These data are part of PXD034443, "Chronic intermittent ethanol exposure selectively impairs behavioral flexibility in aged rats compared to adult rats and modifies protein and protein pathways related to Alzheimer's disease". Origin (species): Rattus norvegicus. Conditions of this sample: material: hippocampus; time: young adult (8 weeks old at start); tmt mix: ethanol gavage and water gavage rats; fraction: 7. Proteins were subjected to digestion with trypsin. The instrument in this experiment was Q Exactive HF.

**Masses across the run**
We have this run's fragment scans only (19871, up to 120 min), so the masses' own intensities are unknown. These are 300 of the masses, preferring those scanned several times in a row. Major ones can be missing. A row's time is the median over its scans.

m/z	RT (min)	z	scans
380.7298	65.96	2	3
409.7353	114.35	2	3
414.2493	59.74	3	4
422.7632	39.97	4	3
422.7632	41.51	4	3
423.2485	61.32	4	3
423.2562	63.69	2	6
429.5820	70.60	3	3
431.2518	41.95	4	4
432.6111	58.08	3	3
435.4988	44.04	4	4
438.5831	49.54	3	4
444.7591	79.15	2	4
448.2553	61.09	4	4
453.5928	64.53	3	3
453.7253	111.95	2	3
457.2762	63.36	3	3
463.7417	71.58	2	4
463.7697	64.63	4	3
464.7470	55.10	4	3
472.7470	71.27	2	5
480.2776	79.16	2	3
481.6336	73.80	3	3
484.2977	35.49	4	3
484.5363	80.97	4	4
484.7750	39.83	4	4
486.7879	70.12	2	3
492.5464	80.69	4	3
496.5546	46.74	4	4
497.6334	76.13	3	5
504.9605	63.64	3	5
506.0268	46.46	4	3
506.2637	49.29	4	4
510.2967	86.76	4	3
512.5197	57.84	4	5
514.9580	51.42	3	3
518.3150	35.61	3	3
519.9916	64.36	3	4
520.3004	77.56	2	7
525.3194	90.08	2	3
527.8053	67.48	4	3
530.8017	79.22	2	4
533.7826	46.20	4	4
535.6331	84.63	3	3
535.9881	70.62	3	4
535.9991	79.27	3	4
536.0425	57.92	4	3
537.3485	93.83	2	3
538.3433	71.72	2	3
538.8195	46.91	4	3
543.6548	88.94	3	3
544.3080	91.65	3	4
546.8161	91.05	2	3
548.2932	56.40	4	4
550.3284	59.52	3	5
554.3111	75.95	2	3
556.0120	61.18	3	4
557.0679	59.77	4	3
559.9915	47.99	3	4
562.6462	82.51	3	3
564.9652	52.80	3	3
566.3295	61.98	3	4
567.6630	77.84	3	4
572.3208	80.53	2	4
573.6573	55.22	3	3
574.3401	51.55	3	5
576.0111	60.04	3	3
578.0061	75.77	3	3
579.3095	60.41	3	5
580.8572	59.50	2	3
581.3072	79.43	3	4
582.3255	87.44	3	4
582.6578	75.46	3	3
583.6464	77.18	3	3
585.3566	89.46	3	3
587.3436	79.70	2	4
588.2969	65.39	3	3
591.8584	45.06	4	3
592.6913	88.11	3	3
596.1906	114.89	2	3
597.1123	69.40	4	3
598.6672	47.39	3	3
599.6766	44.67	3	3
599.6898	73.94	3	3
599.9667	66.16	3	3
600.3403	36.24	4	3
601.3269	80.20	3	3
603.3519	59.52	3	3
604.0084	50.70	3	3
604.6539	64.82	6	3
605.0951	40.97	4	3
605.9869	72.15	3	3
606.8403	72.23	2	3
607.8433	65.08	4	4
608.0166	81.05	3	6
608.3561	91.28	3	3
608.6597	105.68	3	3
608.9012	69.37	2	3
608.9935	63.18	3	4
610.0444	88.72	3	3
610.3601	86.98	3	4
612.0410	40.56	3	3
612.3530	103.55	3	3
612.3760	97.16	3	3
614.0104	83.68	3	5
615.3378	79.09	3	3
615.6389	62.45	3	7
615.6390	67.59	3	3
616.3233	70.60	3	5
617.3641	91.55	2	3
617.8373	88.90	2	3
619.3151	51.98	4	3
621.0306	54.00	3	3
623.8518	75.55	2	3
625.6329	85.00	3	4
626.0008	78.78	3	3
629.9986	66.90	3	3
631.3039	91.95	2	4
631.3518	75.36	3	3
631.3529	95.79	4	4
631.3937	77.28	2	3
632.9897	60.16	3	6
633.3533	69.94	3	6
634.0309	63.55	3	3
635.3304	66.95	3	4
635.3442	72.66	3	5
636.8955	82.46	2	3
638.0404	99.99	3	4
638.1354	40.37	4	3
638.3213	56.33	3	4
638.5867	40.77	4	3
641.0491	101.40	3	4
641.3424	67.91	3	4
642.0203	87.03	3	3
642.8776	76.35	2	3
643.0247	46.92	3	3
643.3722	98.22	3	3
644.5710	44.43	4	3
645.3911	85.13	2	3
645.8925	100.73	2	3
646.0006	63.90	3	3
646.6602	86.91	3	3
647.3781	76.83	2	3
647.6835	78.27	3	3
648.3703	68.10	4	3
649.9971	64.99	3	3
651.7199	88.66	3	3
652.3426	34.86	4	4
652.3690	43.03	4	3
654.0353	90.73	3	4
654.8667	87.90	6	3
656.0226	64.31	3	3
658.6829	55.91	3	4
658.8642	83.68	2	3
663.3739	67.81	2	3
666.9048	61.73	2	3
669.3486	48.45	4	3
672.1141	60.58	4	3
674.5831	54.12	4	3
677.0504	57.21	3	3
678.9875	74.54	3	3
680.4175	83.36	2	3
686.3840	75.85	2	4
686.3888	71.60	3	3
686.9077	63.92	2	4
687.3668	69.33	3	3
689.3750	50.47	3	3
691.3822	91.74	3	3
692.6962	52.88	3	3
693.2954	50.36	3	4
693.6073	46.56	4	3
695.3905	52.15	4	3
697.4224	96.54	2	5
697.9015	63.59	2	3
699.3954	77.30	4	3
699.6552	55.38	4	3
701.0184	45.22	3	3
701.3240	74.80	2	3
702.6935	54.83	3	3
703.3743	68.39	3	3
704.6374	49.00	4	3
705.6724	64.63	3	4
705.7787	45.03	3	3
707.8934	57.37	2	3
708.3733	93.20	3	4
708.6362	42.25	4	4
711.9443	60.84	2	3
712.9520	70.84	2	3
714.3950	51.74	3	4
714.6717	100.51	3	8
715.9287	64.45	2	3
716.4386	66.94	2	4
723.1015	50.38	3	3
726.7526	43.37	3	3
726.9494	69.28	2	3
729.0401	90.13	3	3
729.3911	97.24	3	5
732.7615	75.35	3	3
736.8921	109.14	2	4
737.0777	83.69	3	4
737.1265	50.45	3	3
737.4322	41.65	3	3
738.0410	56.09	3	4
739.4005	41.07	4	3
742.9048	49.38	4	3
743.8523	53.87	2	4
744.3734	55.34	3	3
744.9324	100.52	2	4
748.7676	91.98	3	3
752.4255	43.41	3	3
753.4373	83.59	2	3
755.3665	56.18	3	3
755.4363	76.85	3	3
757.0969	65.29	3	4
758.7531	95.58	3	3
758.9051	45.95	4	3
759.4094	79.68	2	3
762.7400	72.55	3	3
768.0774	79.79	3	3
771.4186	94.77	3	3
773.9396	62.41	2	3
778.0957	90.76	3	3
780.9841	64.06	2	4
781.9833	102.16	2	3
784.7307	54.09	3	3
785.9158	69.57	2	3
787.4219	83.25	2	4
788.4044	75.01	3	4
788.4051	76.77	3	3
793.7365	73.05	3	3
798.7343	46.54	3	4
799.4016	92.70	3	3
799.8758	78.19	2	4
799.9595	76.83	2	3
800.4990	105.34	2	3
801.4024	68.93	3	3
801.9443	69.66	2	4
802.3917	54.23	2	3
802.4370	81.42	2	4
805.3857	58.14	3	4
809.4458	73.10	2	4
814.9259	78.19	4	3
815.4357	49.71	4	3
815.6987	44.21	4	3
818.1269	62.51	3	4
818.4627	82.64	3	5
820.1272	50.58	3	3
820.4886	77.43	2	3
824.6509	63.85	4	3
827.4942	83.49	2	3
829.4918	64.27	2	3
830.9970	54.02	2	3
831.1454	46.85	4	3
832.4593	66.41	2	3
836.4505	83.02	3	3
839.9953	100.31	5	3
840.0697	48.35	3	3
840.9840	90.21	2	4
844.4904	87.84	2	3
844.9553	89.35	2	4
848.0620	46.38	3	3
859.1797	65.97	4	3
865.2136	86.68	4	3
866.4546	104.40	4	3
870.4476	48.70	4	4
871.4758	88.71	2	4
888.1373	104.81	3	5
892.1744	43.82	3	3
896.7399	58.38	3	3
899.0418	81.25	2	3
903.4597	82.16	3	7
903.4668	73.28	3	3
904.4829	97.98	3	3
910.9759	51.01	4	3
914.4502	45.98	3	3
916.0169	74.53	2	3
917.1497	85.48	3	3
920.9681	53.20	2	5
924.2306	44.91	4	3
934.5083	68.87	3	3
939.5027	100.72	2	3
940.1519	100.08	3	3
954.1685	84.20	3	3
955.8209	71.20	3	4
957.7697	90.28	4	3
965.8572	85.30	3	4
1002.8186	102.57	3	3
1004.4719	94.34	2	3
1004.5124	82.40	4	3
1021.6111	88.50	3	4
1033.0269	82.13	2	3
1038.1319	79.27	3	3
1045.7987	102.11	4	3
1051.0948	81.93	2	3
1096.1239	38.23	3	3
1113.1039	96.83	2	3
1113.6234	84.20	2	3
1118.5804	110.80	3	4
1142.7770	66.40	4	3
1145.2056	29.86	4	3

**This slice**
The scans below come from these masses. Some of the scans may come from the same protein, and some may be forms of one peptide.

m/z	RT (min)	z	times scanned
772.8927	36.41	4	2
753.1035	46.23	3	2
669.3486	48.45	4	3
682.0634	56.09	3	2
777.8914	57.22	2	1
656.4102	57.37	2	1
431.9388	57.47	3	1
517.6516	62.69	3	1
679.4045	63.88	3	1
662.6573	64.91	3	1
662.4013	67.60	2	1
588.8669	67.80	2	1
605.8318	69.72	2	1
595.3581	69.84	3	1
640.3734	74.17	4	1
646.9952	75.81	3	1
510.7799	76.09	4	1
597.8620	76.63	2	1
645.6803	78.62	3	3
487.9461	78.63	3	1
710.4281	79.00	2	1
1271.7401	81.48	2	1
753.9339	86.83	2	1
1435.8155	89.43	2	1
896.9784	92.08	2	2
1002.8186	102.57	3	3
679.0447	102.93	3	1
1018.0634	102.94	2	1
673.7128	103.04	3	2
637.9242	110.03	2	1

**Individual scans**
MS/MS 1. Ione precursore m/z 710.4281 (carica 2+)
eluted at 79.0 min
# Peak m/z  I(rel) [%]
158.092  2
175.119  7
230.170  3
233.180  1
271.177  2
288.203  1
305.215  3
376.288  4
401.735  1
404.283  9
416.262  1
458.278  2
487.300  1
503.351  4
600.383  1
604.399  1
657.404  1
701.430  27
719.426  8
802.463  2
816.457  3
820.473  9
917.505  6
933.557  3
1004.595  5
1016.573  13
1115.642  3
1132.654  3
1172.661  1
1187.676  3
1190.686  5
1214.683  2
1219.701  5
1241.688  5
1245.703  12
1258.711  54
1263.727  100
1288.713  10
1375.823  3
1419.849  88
Peptide: [TMTpro]-VVTDTLAQIR
Estimated confidence: 0.99
Also possible: none
Peak assignments: 158.09 is y1-NH3, 175.12 is y1, 271.18 is y2-NH3, 288.20 is y2, 305.22 is intact tag, 376.29 is a1, 404.28 is b1, 416.26 is y3, 487.30 is y4, 503.35 is b2, 600.38 is y5, 604.40 is b3, 701.43 is y6, 719.43 is b4, 802.46 is b5-H2O, 816.46 is y7, 820.47 is b5, 917.51 is y8, 933.56 is b6, 1004.60 is b7, 1016.57 is y9, 1132.65 is b8, 1419.85 is precursor

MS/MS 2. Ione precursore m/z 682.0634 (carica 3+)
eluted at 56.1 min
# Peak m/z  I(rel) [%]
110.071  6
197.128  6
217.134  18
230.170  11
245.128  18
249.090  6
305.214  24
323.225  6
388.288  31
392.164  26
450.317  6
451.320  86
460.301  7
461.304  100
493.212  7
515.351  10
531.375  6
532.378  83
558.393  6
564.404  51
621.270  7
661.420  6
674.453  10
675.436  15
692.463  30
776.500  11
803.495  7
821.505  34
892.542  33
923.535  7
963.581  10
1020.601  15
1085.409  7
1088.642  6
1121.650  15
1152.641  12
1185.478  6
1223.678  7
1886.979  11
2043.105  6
Peptide: VK[TMTpro]PFM[Oxidation]TGAAEQIK[TMTpro]
Estimated confidence: 0.98
Also possible: none
Peak assignments: 217.13 is int PF-CO, 245.13 is int PF, 249.09 is int M[Oxidation]T, 305.21 is intact tag, 392.16 is int PFM[Oxidation], 451.32 is y1, 493.21 is int PFM[Oxidation]T, 515.35 is b2-NH3, 532.38 is b2, 564.40 is y2, 621.27 is int PFM[Oxidation]TGA, 674.45 is y3-H2O, 675.44 is y3-NH3, 692.46 is y3, 776.50 is b4, 803.50 is y4-H2O, 821.51 is y4, 892.54 is y5, 923.54 is b5, 963.58 is y6, 1020.60 is y7, 1088.64 is b8-CH4SO, 1121.65 is y8, 1152.64 is b8, 1223.68 is b9

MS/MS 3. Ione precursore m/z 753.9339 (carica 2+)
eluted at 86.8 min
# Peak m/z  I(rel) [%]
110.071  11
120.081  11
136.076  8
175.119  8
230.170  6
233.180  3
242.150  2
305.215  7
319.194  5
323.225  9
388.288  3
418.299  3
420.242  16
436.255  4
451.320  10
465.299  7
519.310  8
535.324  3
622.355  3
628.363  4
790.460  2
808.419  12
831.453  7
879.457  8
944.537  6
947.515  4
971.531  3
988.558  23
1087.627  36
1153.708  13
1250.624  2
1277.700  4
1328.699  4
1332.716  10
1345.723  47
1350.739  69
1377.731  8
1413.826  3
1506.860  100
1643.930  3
Peptide: [TMTpro]-DVPTGGIFQLR
Estimated confidence: 0.99
Also possible: none
Peak assignments: 120.08 is immonium F, 175.12 is y1, 305.22 is intact tag, 420.24 is b1, 519.31 is b2, 790.46 is y7, 831.45 is b6, 944.54 is b7, 971.53 is y9-NH3, 988.56 is y9, 1087.63 is y10, 1506.86 is precursor

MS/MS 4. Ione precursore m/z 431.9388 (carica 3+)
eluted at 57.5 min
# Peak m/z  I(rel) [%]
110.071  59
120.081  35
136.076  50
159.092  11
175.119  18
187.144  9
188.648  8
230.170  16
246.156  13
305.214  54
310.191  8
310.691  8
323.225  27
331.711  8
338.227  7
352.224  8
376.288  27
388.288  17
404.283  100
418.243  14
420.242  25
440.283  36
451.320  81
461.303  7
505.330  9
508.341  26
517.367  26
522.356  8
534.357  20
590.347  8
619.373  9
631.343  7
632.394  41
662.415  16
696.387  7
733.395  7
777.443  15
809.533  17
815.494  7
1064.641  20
Peptide: [TMTpro]-VIDAT[Dehydrated]GK[TMTpro]
Estimated confidence: 0.90
Also possible: none
Peak assignments: 305.21 is intact tag, 331.71 is y4^2+, 376.29 is a1, 404.28 is b1, 451.32 is y1, 508.34 is y2, 517.37 is b2, 632.39 is b3, 662.42 is y4, 777.44 is y5

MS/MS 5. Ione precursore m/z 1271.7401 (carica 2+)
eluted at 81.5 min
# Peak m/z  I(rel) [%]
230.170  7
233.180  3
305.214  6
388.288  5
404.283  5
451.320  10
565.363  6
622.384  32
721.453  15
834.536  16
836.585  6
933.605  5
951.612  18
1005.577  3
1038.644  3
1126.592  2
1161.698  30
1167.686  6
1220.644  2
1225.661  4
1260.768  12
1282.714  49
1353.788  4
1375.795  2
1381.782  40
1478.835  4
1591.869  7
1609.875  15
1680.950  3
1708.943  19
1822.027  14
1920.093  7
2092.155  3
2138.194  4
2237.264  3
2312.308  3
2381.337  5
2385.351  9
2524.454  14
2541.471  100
Peptide: [TMTpro]-VK[TMTpro]DSEDVPMVLVGNK[TMTpro]
Estimated confidence: 0.99
Also possible: none
Peak assignments: 305.21 is intact tag, 404.28 is b1, 451.32 is y1, 565.36 is y2, 622.38 is y3, 721.45 is y4, 834.54 is y5, 836.59 is b2, 933.61 is y6, 951.61 is b3, 1038.64 is b4, 1161.70 is y8, 1167.69 is b5, 1260.77 is y9, 1282.71 is b6, 1353.79 is a7, 1375.80 is y10, 1381.78 is b7, 1478.84 is b8, 1591.87 is y12, 1609.88 is b9, 1680.95 is a10, 1708.94 is b10, 1822.03 is b11, 2092.16 is b14

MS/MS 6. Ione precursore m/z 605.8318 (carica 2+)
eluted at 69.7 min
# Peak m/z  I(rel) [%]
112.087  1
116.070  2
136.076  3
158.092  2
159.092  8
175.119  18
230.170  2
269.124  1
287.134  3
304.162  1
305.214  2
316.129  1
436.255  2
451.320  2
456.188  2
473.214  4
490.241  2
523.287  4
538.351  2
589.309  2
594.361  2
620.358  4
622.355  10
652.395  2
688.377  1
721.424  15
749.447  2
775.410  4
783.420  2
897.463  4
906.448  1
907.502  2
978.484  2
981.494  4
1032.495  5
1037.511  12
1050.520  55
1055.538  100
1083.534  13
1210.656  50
Peptide: [TMTpro]-MSVVWER
Estimated confidence: 0.99
Also possible: none
Peak assignments: 112.09 is immonium R-NH3, 158.09 is y1-NH3, 159.09 is immonium W, 175.12 is y1, 287.13 is y2-NH3, 304.16 is y2, 305.21 is intact tag, 436.26 is b1, 473.21 is y3-NH3, 490.24 is y3, 523.29 is b2, 589.31 is y4, 594.36 is a3, 622.36 is b3, 688.38 is y5, 721.42 is b4, 775.41 is y6, 907.50 is b5, 1210.66 is precursor

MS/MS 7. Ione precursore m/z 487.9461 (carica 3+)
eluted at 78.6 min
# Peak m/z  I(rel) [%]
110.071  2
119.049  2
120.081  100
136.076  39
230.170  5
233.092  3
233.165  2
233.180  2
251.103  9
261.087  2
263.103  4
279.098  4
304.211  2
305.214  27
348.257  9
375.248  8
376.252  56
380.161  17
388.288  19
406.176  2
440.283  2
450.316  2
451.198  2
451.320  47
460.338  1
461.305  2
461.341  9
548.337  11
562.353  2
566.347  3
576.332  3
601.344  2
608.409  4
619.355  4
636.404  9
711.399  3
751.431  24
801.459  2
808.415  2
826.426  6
Peptide: [TMTpro]-ALFDYD[Dehydrated]K[TMTpro]
Estimated confidence: 0.85
Also possible: none
Peak assignments: 120.08 is immonium F, 136.08 is immonium Y, 233.09 is int YD[Dehydrated]-CO, 251.10 is int DY-CO, 261.09 is int YD[Dehydrated], 263.10 is int FD, 279.10 is int DY, 305.21 is intact tag, 348.26 is a1, 376.25 is b1, 451.32 is y1, 461.34 is a2, 548.34 is y2, 608.41 is a3, 636.40 is b3, 711.40 is y3, 751.43 is b4, 808.42 is y4-H2O, 826.43 is y4

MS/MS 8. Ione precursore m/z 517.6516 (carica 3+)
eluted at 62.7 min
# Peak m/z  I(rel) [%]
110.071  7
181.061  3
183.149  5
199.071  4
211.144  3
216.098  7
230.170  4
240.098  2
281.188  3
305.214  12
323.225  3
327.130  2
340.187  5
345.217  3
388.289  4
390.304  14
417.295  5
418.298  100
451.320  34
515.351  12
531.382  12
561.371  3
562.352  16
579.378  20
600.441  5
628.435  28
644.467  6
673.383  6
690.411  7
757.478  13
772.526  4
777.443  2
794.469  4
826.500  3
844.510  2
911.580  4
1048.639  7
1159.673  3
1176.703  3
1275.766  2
Peptide: [TMTpro]-IPIESQQK[TMTpro]
Estimated confidence: 0.99
Also possible: none
Peak assignments: 183.15 is int PI-CO, 211.14 is int PI, 216.10 is int SQ, 305.21 is intact tag, 340.19 is int PIE, 390.30 is a1, 418.30 is b1, 451.32 is y1, 515.35 is b2, 561.37 is y2-H2O, 562.35 is y2-NH3, 579.38 is y2, 600.44 is a3, 628.44 is b3, 690.41 is y3-NH3, 757.48 is b4, 777.44 is y4-NH3, 794.47 is y4, 826.50 is b5-H2O, 844.51 is b5

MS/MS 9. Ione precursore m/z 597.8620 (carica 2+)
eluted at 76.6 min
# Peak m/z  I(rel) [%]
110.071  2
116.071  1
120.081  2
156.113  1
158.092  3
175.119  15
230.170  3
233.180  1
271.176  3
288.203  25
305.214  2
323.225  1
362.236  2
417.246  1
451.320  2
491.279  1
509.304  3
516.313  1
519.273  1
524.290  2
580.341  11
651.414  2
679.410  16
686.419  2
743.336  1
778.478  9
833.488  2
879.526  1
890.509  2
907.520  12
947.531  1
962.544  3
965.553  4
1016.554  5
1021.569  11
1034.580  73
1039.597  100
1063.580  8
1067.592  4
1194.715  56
Peptide: [TMTpro]-GFAVVEIR
Estimated confidence: 0.99
Also possible: none
Peak assignments: 120.08 is immonium F, 158.09 is y1-NH3, 175.12 is y1, 271.18 is y2-NH3, 288.20 is y2, 305.21 is intact tag, 362.24 is b1, 417.25 is y3, 509.30 is b2, 516.31 is y4, 580.34 is b3, 651.41 is a4, 679.41 is b4, 686.42 is y6, 778.48 is b5, 833.49 is y7, 879.53 is a6, 907.52 is b6, 1194.72 is precursor

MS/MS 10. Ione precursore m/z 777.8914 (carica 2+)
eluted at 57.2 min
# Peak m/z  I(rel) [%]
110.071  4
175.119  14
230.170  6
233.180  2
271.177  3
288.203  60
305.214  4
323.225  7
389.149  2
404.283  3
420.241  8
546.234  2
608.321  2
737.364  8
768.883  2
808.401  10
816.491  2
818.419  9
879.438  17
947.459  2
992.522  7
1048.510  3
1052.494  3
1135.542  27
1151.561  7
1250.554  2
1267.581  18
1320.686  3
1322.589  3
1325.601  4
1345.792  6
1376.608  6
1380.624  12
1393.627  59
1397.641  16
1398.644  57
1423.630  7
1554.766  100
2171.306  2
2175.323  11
Peptide: [TMTpro]-DSTEAAIC[Carbamidomethyl]DIR
Estimated confidence: 0.99
Also possible: none
Peak assignments: 175.12 is y1, 271.18 is y2-NH3, 288.20 is y2, 305.21 is intact tag, 389.15 is int IC[Carbamidomethyl]D, 420.24 is b1, 546.23 is y4-NH3, 608.32 is b3, 737.36 is b4, 768.88 is precursor-H2O^2+, 808.40 is b5, 818.42 is y7, 879.44 is b6, 947.46 is y8, 992.52 is b7, 1048.51 is y9, 1135.54 is y10, 1267.58 is b9, 1554.77 is precursor

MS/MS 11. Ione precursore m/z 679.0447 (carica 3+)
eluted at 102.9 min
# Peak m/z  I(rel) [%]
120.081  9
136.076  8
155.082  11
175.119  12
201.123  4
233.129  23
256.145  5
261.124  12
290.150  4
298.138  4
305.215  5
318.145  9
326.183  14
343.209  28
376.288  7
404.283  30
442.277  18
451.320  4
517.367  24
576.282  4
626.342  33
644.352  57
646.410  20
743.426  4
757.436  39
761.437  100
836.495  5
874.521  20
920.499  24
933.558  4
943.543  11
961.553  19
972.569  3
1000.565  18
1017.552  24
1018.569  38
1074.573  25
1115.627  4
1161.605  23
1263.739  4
Peptide: [TMTpro]-VIEDLSGPYIW[Oxidation]VPAR
Estimated confidence: 0.90
Also possible: none
Peak assignments: 136.08 is immonium Y, 155.08 is int GP, 175.12 is y1, 201.12 is int LS, 233.13 is int PY-CO, 261.12 is int PY, 305.22 is intact tag, 318.15 is int GPY, 326.18 is y3-NH3, 343.21 is y3, 376.29 is a1, 404.28 is b1, 442.28 is y4, 517.37 is b2, 576.28 is int PYIW[Oxidation], 644.35 is y5, 646.41 is b3, 743.43 is b4-H2O, 757.44 is y6, 761.44 is b4, 874.52 is b5, 920.50 is y7, 933.56 is a6, 943.54 is b6-H2O, 961.55 is b6, 1000.57 is b7-H2O, 1017.55 is y8, 1018.57 is b7, 1074.57 is y9, 1115.63 is b8, 1161.61 is y10

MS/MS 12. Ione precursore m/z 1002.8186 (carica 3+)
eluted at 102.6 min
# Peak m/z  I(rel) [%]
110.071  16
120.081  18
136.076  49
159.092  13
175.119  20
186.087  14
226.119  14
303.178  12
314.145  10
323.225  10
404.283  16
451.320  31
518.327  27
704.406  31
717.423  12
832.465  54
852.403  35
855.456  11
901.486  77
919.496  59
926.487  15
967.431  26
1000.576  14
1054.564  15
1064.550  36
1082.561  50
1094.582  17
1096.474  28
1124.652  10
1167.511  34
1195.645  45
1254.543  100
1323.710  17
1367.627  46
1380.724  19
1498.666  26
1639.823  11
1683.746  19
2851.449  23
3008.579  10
Peptide: [TMTpro]-VNWQSYLQGQMISAEDC[Carbamidomethyl]EFIQR
Estimated confidence: 0.99
Also possible: none
Peak assignments: 120.08 is immonium F, 136.08 is immonium Y, 159.09 is immonium W, 175.12 is y1, 186.09 is int QG, 303.18 is y2, 314.15 is int QGQ, 404.28 is b1, 518.33 is b2, 704.41 is b3, 832.47 is b4, 852.40 is y6, 901.49 is b5-H2O, 919.50 is b5, 967.43 is y7, 1054.56 is a6, 1064.55 is b6-H2O, 1082.56 is b6, 1096.47 is y8, 1167.51 is y9, 1195.65 is b7, 1254.54 is y10, 1323.71 is b8, 1367.63 is y11, 1380.72 is b9, 1498.67 is y12, 1639.82 is b11, 1683.75 is y14

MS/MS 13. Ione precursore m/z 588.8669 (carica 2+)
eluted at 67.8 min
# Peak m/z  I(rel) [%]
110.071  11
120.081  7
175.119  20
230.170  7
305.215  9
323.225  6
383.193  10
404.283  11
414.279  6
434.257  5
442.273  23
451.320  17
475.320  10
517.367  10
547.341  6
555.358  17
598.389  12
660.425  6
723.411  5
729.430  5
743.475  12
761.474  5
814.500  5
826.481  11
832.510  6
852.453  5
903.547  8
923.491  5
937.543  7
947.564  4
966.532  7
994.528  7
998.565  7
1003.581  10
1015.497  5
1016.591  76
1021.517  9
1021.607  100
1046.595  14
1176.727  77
Peptide: [TMTpro]-ELLTAAVR
Estimated confidence: 0.90
Also possible: none
Peak assignments: 175.12 is y1, 305.22 is intact tag, 434.26 is b1, 547.34 is b2, 660.43 is b3, 743.48 is y7, 761.47 is b4, 814.50 is b5-H2O, 832.51 is b5, 903.55 is b6, 1176.73 is precursor

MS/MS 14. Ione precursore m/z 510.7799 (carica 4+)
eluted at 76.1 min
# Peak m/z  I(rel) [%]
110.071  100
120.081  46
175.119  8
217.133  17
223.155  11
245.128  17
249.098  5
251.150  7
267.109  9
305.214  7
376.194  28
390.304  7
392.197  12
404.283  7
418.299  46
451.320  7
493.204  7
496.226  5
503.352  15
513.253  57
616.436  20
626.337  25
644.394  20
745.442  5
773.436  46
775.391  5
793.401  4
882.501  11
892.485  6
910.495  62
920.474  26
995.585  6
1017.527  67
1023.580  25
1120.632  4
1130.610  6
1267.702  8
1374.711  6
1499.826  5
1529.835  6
Peptide: [TMTpro]-LPEEHIPFFLHSNR
Estimated confidence: 0.99
Also possible: none
Peak assignments: 110.07 is immonium H, 120.08 is immonium F, 175.12 is y1, 217.13 is int PF-CO, 223.16 is int HI-CO, 245.13 is int PF, 249.10 is int EH-H2O, 251.15 is int HI, 267.11 is int EH, 305.21 is intact tag, 376.19 is y3, 390.30 is a1, 392.20 is int PFF, 418.30 is b1, 493.20 is int PEEH, 496.23 is y4-NH3, 513.25 is y4, 626.34 is y5, 644.39 is b3, 745.44 is a4, 773.44 is b4, 882.50 is a5, 892.49 is b5-H2O, 910.50 is b5, 920.47 is y7, 995.59 is a6, 1017.53 is y8, 1023.58 is b6, 1120.63 is b7, 1130.61 is y9, 1267.70 is b8

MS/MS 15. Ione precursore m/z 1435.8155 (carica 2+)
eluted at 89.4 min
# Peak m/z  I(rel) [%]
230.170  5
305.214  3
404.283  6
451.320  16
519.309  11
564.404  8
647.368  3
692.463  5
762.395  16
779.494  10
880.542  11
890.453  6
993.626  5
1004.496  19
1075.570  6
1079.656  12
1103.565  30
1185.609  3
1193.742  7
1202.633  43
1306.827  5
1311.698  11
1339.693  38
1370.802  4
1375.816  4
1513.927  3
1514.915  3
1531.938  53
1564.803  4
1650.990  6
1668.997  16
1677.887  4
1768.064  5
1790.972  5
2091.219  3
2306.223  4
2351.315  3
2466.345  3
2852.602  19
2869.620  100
Peptide: [TMTpro]-VDQDQNVVHPQLLSLTSQLK[TMTpro]
Estimated confidence: 0.99
Also possible: none
Peak assignments: 305.21 is intact tag, 404.28 is b1, 451.32 is y1, 519.31 is b2, 564.40 is y2, 647.37 is b3, 692.46 is y3, 762.40 is b4, 779.49 is y4, 880.54 is y5, 890.45 is b5, 993.63 is y6, 1004.50 is b6, 1075.57 is a7, 1103.57 is b7, 1185.61 is b8-NH3, 1193.74 is y8, 1202.63 is b8, 1306.83 is y9, 1311.70 is a9, 1339.69 is b9, 1513.93 is y11-H2O, 1514.92 is y11-NH3, 1531.94 is y11, 1564.80 is b11, 1650.99 is y12-H2O, 1669.00 is y12, 1677.89 is b12, 1768.06 is y13, 1790.97 is b13, 2091.22 is y16-H2O

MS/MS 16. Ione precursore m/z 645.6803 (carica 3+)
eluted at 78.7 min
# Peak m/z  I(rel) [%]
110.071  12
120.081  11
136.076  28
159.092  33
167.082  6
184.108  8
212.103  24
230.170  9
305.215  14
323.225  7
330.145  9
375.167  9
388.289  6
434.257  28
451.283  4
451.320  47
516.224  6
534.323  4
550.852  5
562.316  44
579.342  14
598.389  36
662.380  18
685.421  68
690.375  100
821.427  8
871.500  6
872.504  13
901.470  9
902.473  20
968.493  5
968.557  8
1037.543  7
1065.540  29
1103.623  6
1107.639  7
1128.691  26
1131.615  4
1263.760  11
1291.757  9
Peptide: [TMTpro]-EQQPNYWSFK[TMTpro]
Estimated confidence: 0.99
Also possible: none
Peak assignments: 120.08 is immonium F, 136.08 is immonium Y, 159.09 is immonium W, 184.11 is int PN-CO, 212.10 is int PN, 305.22 is intact tag, 375.17 is int PNY, 434.26 is b1, 451.32 is y1, 534.32 is a2, 562.32 is b2, 598.39 is y2, 662.38 is a3, 685.42 is y3, 690.38 is b3, 871.50 is y4, 901.47 is b5

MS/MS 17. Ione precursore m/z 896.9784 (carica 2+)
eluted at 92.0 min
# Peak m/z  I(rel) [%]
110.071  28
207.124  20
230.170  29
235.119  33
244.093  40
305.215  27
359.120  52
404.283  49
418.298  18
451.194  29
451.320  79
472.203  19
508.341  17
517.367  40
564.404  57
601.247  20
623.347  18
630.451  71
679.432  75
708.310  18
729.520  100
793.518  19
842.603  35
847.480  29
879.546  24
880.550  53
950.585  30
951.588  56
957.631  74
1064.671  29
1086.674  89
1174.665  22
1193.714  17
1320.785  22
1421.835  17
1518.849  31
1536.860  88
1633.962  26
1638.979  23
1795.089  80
Peptide: NEDLEEIASIDLK[TMTpro]
Estimated confidence: 0.99
Also possible: none
Peak assignments: 244.09 is b2, 305.22 is intact tag, 359.12 is b3, 451.32 is y1, 472.20 is b4, 564.40 is y2, 601.25 is b5, 679.43 is y3, 879.55 is y5, 950.59 is y6

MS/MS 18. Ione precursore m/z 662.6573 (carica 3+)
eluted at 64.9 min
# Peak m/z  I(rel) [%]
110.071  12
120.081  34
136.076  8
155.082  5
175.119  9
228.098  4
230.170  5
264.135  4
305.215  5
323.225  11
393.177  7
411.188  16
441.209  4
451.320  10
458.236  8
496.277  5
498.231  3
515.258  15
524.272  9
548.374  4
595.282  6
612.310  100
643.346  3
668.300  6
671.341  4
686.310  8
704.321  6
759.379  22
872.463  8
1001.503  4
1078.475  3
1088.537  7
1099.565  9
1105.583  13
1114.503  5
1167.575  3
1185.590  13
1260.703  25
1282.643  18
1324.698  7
Peptide: STGASTAGAPPSELFPGPGER
Estimated confidence: 0.99
Also possible: none
Peak assignments: 120.08 is immonium F, 155.08 is int PG, 175.12 is y1, 228.10 is b3-H2O, 411.19 is int PPSE, 441.21 is y4-NH3, 458.24 is y4, 498.23 is y5-NH3, 515.26 is y5, 524.27 is int PPSEL, 595.28 is y6-NH3, 612.31 is y6, 671.34 is int PPSELF, 686.31 is b9-H2O, 704.32 is b9, 759.38 is y7, 872.46 is y8, 1001.50 is y9, 1088.54 is y10, 1114.50 is b13, 1167.58 is y11-H2O, 1185.59 is y11, 1282.64 is y12

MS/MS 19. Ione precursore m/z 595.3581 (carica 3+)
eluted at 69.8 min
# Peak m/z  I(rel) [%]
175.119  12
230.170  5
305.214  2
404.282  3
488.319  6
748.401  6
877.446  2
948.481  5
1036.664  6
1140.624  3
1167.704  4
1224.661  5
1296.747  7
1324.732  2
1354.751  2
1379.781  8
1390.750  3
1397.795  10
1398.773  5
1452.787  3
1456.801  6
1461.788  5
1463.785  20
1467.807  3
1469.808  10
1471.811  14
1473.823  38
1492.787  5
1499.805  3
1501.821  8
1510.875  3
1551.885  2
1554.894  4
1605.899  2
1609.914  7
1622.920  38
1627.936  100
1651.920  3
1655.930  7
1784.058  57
Peptide: [TMTpro]-VK[TMTpro]AEMETLVR
Estimated confidence: 0.99
Also possible: none
Peak assignments: 175.12 is y1, 305.21 is intact tag, 404.28 is b1, 488.32 is y4, 748.40 is y6, 877.45 is y7, 948.48 is y8, 1036.66 is b4, 1167.70 is b5, 1296.75 is b6, 1379.78 is b7-H2O, 1397.80 is b7, 1510.88 is b8, 1784.06 is precursor

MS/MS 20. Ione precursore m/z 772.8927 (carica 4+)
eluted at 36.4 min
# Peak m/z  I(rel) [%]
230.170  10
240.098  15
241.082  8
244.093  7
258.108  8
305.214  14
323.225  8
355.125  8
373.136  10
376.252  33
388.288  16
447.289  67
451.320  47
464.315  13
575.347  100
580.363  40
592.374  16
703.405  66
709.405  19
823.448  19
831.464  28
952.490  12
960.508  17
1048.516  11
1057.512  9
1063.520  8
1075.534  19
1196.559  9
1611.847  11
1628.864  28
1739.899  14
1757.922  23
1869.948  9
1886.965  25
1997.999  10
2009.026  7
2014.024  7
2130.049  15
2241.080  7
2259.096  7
Peptide: [TMTpro]-AAQQQEDQEQK[TMTpro]DEENEEK[TMTpro]
Estimated confidence: 0.99
Also possible: none
Peak assignments: 240.10 is int QE-H2O, 244.09 is int DQ, 258.11 is int QE, 305.21 is intact tag, 355.13 is int QED-H2O, 373.14 is int QED, 376.25 is b1, 447.29 is b2, 451.32 is y1, 575.35 is b3, 580.36 is y2, 703.41 is b4, 709.41 is y3, 823.45 is y4, 831.46 is b5, 952.49 is y5, 960.51 is b6, 1063.52 is y6-H2O, 1075.53 is b7, 1196.56 is y7, 1611.85 is y8-NH3, 1628.86 is y8, 1739.90 is y9-NH3, 2014.02 is y11, 2241.08 is y13-NH3

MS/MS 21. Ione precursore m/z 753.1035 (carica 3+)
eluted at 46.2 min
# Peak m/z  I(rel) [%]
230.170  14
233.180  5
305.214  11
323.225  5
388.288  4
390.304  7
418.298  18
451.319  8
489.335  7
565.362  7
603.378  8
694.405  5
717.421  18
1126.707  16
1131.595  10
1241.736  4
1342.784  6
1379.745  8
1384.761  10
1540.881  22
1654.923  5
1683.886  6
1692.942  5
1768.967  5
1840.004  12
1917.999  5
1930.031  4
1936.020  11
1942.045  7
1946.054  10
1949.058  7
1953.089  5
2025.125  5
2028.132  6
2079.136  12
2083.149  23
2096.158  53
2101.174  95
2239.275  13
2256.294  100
Peptide: [TMTpro]-IANNPTTDK[TMTpro]ENK[TMTpro]
Estimated confidence: 0.99
Also possible: none
Peak assignments: 305.21 is intact tag, 390.30 is a1, 418.30 is b1, 451.32 is y1, 489.34 is b2, 565.36 is y2, 603.38 is b3, 694.41 is y3, 717.42 is b4, 1126.71 is y4, 1131.60 is b8, 1241.74 is y5, 1342.78 is y6, 1540.88 is y8, 1654.92 is y9, 1692.94 is b10, 1768.97 is y10, 1840.00 is y11

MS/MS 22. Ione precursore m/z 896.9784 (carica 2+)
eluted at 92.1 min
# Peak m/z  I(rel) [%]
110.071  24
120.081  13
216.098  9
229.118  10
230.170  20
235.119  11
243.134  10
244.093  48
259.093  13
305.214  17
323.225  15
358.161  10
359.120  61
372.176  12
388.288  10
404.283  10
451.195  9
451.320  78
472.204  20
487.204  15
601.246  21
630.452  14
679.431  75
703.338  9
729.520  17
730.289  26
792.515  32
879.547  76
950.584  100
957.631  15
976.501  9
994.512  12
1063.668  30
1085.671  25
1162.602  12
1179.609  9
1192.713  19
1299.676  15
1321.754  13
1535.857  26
Same precursor as scan 17 and at about the same time. Shared peaks include that scan's b2, b3, b4, b5, y1, y3, y5 and y6.
Peptide: NEDLEEIASIDLK[TMTpro]
Estimated confidence: 0.99
Also possible: none
Peak assignments: 216.10 is a2, 229.12 is int DL, 243.13 is int LE, 244.09 is b2, 259.09 is int EE, 305.21 is intact tag, 358.16 is int EDL, 359.12 is b3, 372.18 is int LEE, 451.32 is y1, 472.20 is b4, 487.20 is int EDLE, 601.25 is b5, 679.43 is y3, 730.29 is b6, 792.52 is y4, 879.55 is y5, 950.58 is y6, 1063.67 is y7, 1192.71 is y8, 1321.75 is y9

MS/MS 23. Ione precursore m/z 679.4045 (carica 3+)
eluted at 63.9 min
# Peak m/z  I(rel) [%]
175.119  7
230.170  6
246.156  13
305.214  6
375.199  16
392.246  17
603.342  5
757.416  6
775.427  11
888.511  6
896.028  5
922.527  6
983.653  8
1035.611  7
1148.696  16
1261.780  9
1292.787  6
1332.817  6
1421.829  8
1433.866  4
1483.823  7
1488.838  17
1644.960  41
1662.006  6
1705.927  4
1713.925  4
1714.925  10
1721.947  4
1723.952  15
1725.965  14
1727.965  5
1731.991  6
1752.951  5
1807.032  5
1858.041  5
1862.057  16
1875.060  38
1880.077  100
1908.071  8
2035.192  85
Peptide: [TMTpro]-SPNTAILIK[TMTpro]DEAR
Estimated confidence: 0.99
Also possible: none
Peak assignments: 175.12 is y1, 246.16 is y2, 305.21 is intact tag, 375.20 is y3, 392.25 is b1, 603.34 is b3, 757.42 is b5-H2O, 775.43 is b5, 888.51 is b6, 896.03 is b11^2+, 922.53 is y5, 1035.61 is y6, 1148.70 is y7, 1261.78 is y8, 1332.82 is y9, 1433.87 is y10, 1644.96 is y12, 1662.01 is b10

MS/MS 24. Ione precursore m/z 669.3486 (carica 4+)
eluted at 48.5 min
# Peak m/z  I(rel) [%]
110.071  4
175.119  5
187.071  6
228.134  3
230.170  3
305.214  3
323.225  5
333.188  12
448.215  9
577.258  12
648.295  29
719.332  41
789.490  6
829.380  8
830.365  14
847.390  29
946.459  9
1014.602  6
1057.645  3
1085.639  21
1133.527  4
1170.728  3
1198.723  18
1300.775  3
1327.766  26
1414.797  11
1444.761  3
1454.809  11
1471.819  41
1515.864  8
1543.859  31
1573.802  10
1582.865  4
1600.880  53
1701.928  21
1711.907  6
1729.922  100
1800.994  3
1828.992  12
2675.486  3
Peptide: RAEK[TMTpro]PGAALESGAGEVQAAEDASR
Estimated confidence: 0.99
Also possible: none
Peak assignments: 175.12 is y1, 187.07 is int GE, 228.13 is int VQ, 305.21 is intact tag, 333.19 is y3, 448.22 is y4, 577.26 is y5, 648.30 is y6, 719.33 is y7, 789.49 is b4, 829.38 is y8-H2O, 830.37 is y8-NH3, 847.39 is y8, 946.46 is y9, 1014.60 is b7, 1057.65 is a8, 1085.64 is b8, 1170.73 is a9, 1198.72 is b9, 1327.77 is b10, 1414.80 is b11, 1471.82 is b12, 1582.87 is b14-NH3, 1711.91 is b15-NH3

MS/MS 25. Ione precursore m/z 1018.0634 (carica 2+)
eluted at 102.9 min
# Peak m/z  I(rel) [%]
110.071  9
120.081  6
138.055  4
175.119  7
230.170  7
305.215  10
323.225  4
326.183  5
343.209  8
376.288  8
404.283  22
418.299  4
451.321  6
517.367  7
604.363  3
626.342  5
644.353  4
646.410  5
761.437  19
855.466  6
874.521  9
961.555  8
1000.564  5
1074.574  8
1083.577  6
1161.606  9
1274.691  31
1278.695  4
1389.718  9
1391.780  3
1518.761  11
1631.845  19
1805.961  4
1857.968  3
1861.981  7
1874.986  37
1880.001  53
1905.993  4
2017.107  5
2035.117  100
The same neutral mass as scan 11, at another charge and at about the same time. Recurring here: scan 11's b4, b5, b6, y1, y3, y5, y9 and y10.
Peptide: [TMTpro]-VIEDLSGPYIW[Oxidation]VPAR
Estimated confidence: 0.75
Also possible: none
Peak assignments: 175.12 is y1, 305.22 is intact tag, 326.18 is y3-NH3, 343.21 is y3, 376.29 is a1, 404.28 is b1, 517.37 is b2, 644.35 is y5, 646.41 is b3, 761.44 is b4, 874.52 is b5, 961.56 is b6, 1000.56 is b7-H2O, 1074.57 is y9, 1161.61 is y10, 1274.69 is y11, 1278.70 is b9, 1389.72 is y12, 1391.78 is b10, 1518.76 is y13, 1631.85 is y14, 2035.12 is precursor

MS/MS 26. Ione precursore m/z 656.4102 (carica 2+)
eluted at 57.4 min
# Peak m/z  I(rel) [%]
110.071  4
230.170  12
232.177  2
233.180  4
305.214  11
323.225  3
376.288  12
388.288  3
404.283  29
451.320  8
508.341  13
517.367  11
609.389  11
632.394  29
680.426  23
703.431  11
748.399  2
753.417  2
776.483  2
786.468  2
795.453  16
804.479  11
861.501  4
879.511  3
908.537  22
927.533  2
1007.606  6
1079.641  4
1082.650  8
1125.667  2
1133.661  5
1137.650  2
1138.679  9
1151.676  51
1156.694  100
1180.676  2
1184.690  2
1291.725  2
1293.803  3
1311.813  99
Compared with scan 4, the neutral mass is about 18.01 Da heavier. The peaks in common include scan 4's b1, b2, b3, y1 and y2. Shifted by that mass: that scan's y4 to 680.43, y5 to 795.45.
Peptide: [TMTpro]-VIDATGK[TMTpro]
Estimated confidence: 0.99
Also possible: none
Peak assignments: 305.21 is intact tag, 376.29 is a1, 404.28 is b1, 451.32 is y1, 508.34 is y2, 517.37 is b2, 609.39 is y3, 632.39 is b3, 680.43 is y4, 703.43 is b4, 776.48 is a5, 786.47 is b5-H2O, 795.45 is y5, 804.48 is b5, 861.50 is b6, 908.54 is y6, 1311.81 is precursor

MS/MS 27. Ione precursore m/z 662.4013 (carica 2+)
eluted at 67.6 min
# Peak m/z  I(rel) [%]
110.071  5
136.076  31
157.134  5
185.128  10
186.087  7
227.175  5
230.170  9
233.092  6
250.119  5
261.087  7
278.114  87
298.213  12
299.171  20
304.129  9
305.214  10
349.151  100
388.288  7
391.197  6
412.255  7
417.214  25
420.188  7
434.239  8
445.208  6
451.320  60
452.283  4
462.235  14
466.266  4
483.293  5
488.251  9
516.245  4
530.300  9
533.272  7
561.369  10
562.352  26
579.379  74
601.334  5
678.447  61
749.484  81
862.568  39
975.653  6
Peptide: YNALLAVQK[TMTpro]
Estimated confidence: 0.99
Also possible: none
Peak assignments: 136.08 is immonium Y, 157.13 is int AL-CO, 185.13 is int AL, 186.09 is int NA, 227.18 is int LL, 250.12 is a2, 261.09 is b2-NH3, 278.11 is b2, 298.21 is int ALL, 299.17 is int NAL, 305.21 is intact tag, 349.15 is b3, 412.26 is int NALL, 434.24 is a4, 445.21 is b4-NH3, 451.32 is y1, 462.24 is b4, 561.37 is y2-H2O, 562.35 is y2-NH3, 579.38 is y2, 678.45 is y3, 749.48 is y4, 862.57 is y5, 975.65 is y6

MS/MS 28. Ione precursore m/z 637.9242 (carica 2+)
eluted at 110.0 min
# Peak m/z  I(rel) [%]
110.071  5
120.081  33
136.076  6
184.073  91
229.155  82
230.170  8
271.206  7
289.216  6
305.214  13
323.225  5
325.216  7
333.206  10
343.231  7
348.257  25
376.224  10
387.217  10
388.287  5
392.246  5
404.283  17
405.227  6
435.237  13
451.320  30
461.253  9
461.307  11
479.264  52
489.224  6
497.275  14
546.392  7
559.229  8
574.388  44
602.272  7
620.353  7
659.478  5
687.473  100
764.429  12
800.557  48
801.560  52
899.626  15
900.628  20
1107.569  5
Peptide: [TMTpro]-VGLLLVFPL
Estimated confidence: 0.99
Also possible: none
Peak assignments: 120.08 is immonium F, 229.16 is y2, 305.21 is intact tag, 376.22 is y3, 404.28 is b1, 461.31 is b2, 546.39 is a3, 574.39 is b3, 659.48 is a4, 687.47 is b4, 800.56 is b5, 899.63 is b6

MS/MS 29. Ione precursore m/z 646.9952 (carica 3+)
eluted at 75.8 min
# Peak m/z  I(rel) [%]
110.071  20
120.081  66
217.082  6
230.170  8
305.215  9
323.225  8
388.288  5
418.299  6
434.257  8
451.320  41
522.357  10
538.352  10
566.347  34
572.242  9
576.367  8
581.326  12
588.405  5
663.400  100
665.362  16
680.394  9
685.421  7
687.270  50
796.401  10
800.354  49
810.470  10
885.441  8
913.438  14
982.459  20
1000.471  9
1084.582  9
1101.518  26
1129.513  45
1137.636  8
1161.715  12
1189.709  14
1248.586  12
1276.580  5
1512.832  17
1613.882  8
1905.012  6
Peptide: DRANDDLLSEFPDK[TMTpro]
Estimated confidence: 0.99
Also possible: none
Peak assignments: 120.08 is immonium F, 217.08 is int SE, 305.22 is intact tag, 451.32 is y1, 566.35 is y2, 572.24 is b5, 663.40 is y3, 687.27 is b6, 800.35 is b7, 810.47 is y4, 885.44 is a8, 913.44 is b8, 982.46 is b9-H2O, 1000.47 is b9, 1101.52 is a10, 1129.51 is b10, 1248.59 is a11, 1276.58 is b11

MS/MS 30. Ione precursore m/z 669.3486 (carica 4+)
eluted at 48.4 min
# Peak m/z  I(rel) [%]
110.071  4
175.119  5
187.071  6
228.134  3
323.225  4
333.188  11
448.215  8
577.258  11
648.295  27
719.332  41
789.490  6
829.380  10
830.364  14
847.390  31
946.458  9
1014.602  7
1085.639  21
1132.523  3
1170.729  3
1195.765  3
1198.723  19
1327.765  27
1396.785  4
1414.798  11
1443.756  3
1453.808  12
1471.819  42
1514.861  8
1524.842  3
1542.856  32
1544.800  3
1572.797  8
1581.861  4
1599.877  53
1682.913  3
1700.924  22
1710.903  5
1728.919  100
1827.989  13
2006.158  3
Same precursor as scan 24 and at about the same time. The peaks in common include that scan's y1, y3, y4, y5, y6, y7, y8 and y9.
Peptide: RAEK[TMTpro]PGAALESGAGEVQAAEDASR
Estimated confidence: 0.99
Also possible: none
Peak assignments: 175.12 is y1, 187.07 is int GE, 228.13 is int VQ, 333.19 is y3, 448.22 is y4, 577.26 is y5, 648.30 is y6, 719.33 is y7, 789.49 is b4, 829.38 is y8-H2O, 830.36 is y8-NH3, 847.39 is y8, 946.46 is y9, 1014.60 is b7, 1085.64 is b8, 1132.52 is y11, 1170.73 is a9, 1198.72 is b9, 1327.77 is b10, 1396.79 is b11-H2O, 1414.80 is b11, 1453.81 is b12-H2O, 1471.82 is b12, 1514.86 is a13, 1524.84 is b13-H2O, 1542.86 is b13, 1581.86 is b14-H2O, 1599.88 is b14, 1700.92 is a15, 1710.90 is b15-H2O, 1728.92 is b15, 1827.99 is b16

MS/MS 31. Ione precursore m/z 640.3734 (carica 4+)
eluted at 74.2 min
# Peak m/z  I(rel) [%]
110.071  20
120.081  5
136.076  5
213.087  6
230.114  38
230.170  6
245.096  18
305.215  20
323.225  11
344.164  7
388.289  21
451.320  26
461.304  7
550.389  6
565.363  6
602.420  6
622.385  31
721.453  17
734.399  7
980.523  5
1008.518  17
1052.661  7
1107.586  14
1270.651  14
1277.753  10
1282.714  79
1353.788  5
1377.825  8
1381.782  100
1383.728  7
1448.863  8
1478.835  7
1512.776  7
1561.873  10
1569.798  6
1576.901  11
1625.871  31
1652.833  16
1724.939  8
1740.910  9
Relative to scan 5, this peptide measures about 16.00 Da heavier. Recurring here: that scan's b6, b7, b8, y1, y2, y3 and y4. Shifted by that mass: scan 5's b9 to 1625.87, b10 to 1724.94.
Peptide: [TMTpro]-VK[TMTpro]DSEDVPM[Oxidation]VLVGNK[TMTpro]
Estimated confidence: 0.99
Also possible: none
Peak assignments: 245.10 is int PM[Oxidation], 305.22 is intact tag, 344.16 is int VPM[Oxidation], 451.32 is y1, 565.36 is y2, 622.39 is y3, 721.45 is y4, 1282.71 is b6, 1353.79 is a7, 1381.78 is b7, 1478.84 is b8, 1561.87 is b9-CH4SO, 1625.87 is b9, 1724.94 is b10

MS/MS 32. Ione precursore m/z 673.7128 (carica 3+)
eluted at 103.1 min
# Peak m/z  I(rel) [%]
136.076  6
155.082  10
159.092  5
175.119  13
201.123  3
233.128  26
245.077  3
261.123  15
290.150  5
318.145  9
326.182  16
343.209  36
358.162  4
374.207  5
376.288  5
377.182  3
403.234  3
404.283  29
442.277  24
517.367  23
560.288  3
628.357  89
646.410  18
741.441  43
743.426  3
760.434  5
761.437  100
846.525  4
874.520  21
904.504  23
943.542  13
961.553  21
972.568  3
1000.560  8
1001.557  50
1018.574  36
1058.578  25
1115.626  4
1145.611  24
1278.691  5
Compared with scan 11, this peptide measures about 16.00 Da lighter. Recurring here: that scan's b4, b5, b6, b7, b8, y1, y3 and y4. Moved by the same mass: that scan's y5 to 628.36, y6 to 741.44, y7 to 904.50, y8 to 1001.56, y9 to 1058.58.
Peptide: [TMTpro]-VIEDLSGPYIWVPAR
Estimated confidence: 0.99
Also possible: none
Peak assignments: 136.08 is immonium Y, 155.08 is int GP, 159.09 is immonium W, 175.12 is y1, 201.12 is int LS, 233.13 is int PY-CO, 245.08 is int ED, 261.12 is int PY, 318.15 is int GPY, 326.18 is y3-NH3, 343.21 is y3, 358.16 is int IED, 374.21 is int PYI, 376.29 is a1, 404.28 is b1, 442.28 is y4, 517.37 is b2, 560.29 is int PYIW, 628.36 is y5, 646.41 is b3, 741.44 is y6, 743.43 is b4-H2O, 761.44 is b4, 846.53 is a5, 874.52 is b5, 904.50 is y7, 943.54 is b6-H2O, 961.55 is b6, 1000.56 is b7-H2O, 1001.56 is y8, 1018.57 is b7, 1058.58 is y9, 1115.63 is b8, 1145.61 is y10, 1278.69 is b9

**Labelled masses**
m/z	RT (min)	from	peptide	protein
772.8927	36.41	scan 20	[TMTpro]-AAQQQEDQEQK[TMTpro]DEENEEK[TMTpro]	Igbp1
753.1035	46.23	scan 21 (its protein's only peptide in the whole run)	[TMTpro]-IANNPTTDK[TMTpro]ENK[TMTpro]	Vav3 (rests on one peptide)
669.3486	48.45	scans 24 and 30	RAEK[TMTpro]PGAALESGAGEVQAAEDASR	Amer2
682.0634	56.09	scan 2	VK[TMTpro]PFM[Oxidation]TGAAEQIK[TMTpro]	Tpt1
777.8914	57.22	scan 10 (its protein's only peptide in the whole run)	[TMTpro]-DSTEAAIC[Carbamidomethyl]DIR	Mvb12b (rests on one peptide)
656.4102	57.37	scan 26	[TMTpro]-VIDATGK[TMTpro]	Dpysl5
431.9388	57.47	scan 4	[TMTpro]-VIDAT[Dehydrated]GK[TMTpro]	Dpysl5
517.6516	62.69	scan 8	[TMTpro]-IPIESQQK[TMTpro]	Amer2
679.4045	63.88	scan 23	[TMTpro]-SPNTAILIK[TMTpro]DEAR	Srcin1
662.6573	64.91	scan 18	STGASTAGAPPSELFPGPGER	Srcin1
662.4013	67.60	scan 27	YNALLAVQK[TMTpro]	Atp6v1h
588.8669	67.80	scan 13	[TMTpro]-ELLTAAVR	Hectd4
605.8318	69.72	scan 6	[TMTpro]-MSVVWER	Dpysl5
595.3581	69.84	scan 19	[TMTpro]-VK[TMTpro]AEMETLVR	Dpysl5
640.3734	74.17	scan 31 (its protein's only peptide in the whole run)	[TMTpro]-VK[TMTpro]DSEDVPM[Oxidation]VLVGNK[TMTpro]	Kras (rests on one peptide)
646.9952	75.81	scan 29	DRANDDLLSEFPDK[TMTpro]	Dlg4
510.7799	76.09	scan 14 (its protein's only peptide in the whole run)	[TMTpro]-LPEEHIPFFLHSNR	Eogt (rests on one peptide)
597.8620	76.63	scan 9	[TMTpro]-GFAVVEIR	Hectd4
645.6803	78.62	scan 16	[TMTpro]-EQQPNYWSFK[TMTpro]	Srcin1
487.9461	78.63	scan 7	[TMTpro]-ALFDYD[Dehydrated]K[TMTpro]	Dlg4 (or a close relative)
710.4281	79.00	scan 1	[TMTpro]-VVTDTLAQIR	Srcin1
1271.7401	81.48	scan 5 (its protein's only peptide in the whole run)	[TMTpro]-VK[TMTpro]DSEDVPMVLVGNK[TMTpro]	Kras (rests on one peptide)
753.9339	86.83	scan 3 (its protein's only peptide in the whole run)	[TMTpro]-DVPTGGIFQLR	Kif13b (rests on one peptide)
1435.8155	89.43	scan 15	[TMTpro]-VDQDQNVVHPQLLSLTSQLK[TMTpro]	Slc12a5
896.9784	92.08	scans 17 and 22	NEDLEEIASIDLK[TMTpro]	Igbp1
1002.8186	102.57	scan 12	[TMTpro]-VNWQSYLQGQMISAEDC[Carbamidomethyl]EFIQR	Atp6v1h
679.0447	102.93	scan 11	[TMTpro]-VIEDLSGPYIW[Oxidation]VPAR	Dlg4
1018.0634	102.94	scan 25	[TMTpro]-VIEDLSGPYIW[Oxidation]VPAR (uncertain)	Dlg4, if the peptide is right
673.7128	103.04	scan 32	[TMTpro]-VIEDLSGPYIWVPAR	Dlg4
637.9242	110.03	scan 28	[TMTpro]-VGLLLVFPL	Hectd4

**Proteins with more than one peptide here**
- Scans 1, 16, 18 and 23: 4 peptides of SRC kinase signaling inhibitor 1 (Srcin1, Q9QXY2). These scans cover residues 141-150, 260-272, 563-583 and 851-860 of its 1197 residues.
- Scans 4, 6, 19 and 26: 3 peptides of Dihydropyrimidinase-related protein 5 (Dpysl5, Q9JHU0). These scans cover residues 50-56, 141-150 and 355-361 of its 564 residues.
- Scans 7, 11, 29 and 32: 3 peptides of Disks large homolog 4 (Dlg4, P31016). These scans cover residues 435-441, 545-558 and 707-721 of its 724 residues. 1 of the peptides could also come from a close relative. Scan 25 may belong here too.
- Scans 8, 24 and 30: 2 peptides of APC membrane recruitment protein 2 (Amer2, A0A0G2JWK6). These scans cover residues 298-321 and 439-446 of its 614 residues.
- Scans 9, 13 and 28: 3 peptides of HECT domain E3 ubiquitin protein ligase 4 (Hectd4, A0A8I5ZZM0). These scans cover residues 229-237, 1715-1722 and 3677-3684 of its 4506 residues.
- Scans 12 and 27: 2 peptides of V-type proton ATPase subunit H (Atp6v1h, A0A8I5ZWI2). These scans cover residues 31-52 and 450-458 of its 491 residues.
- Scans 17, 20 and 22: 2 peptides of Immunoglobulin-binding protein 1 (Igbp1, O08836). These scans cover residues 66-78 and 297-314 of its 340 residues.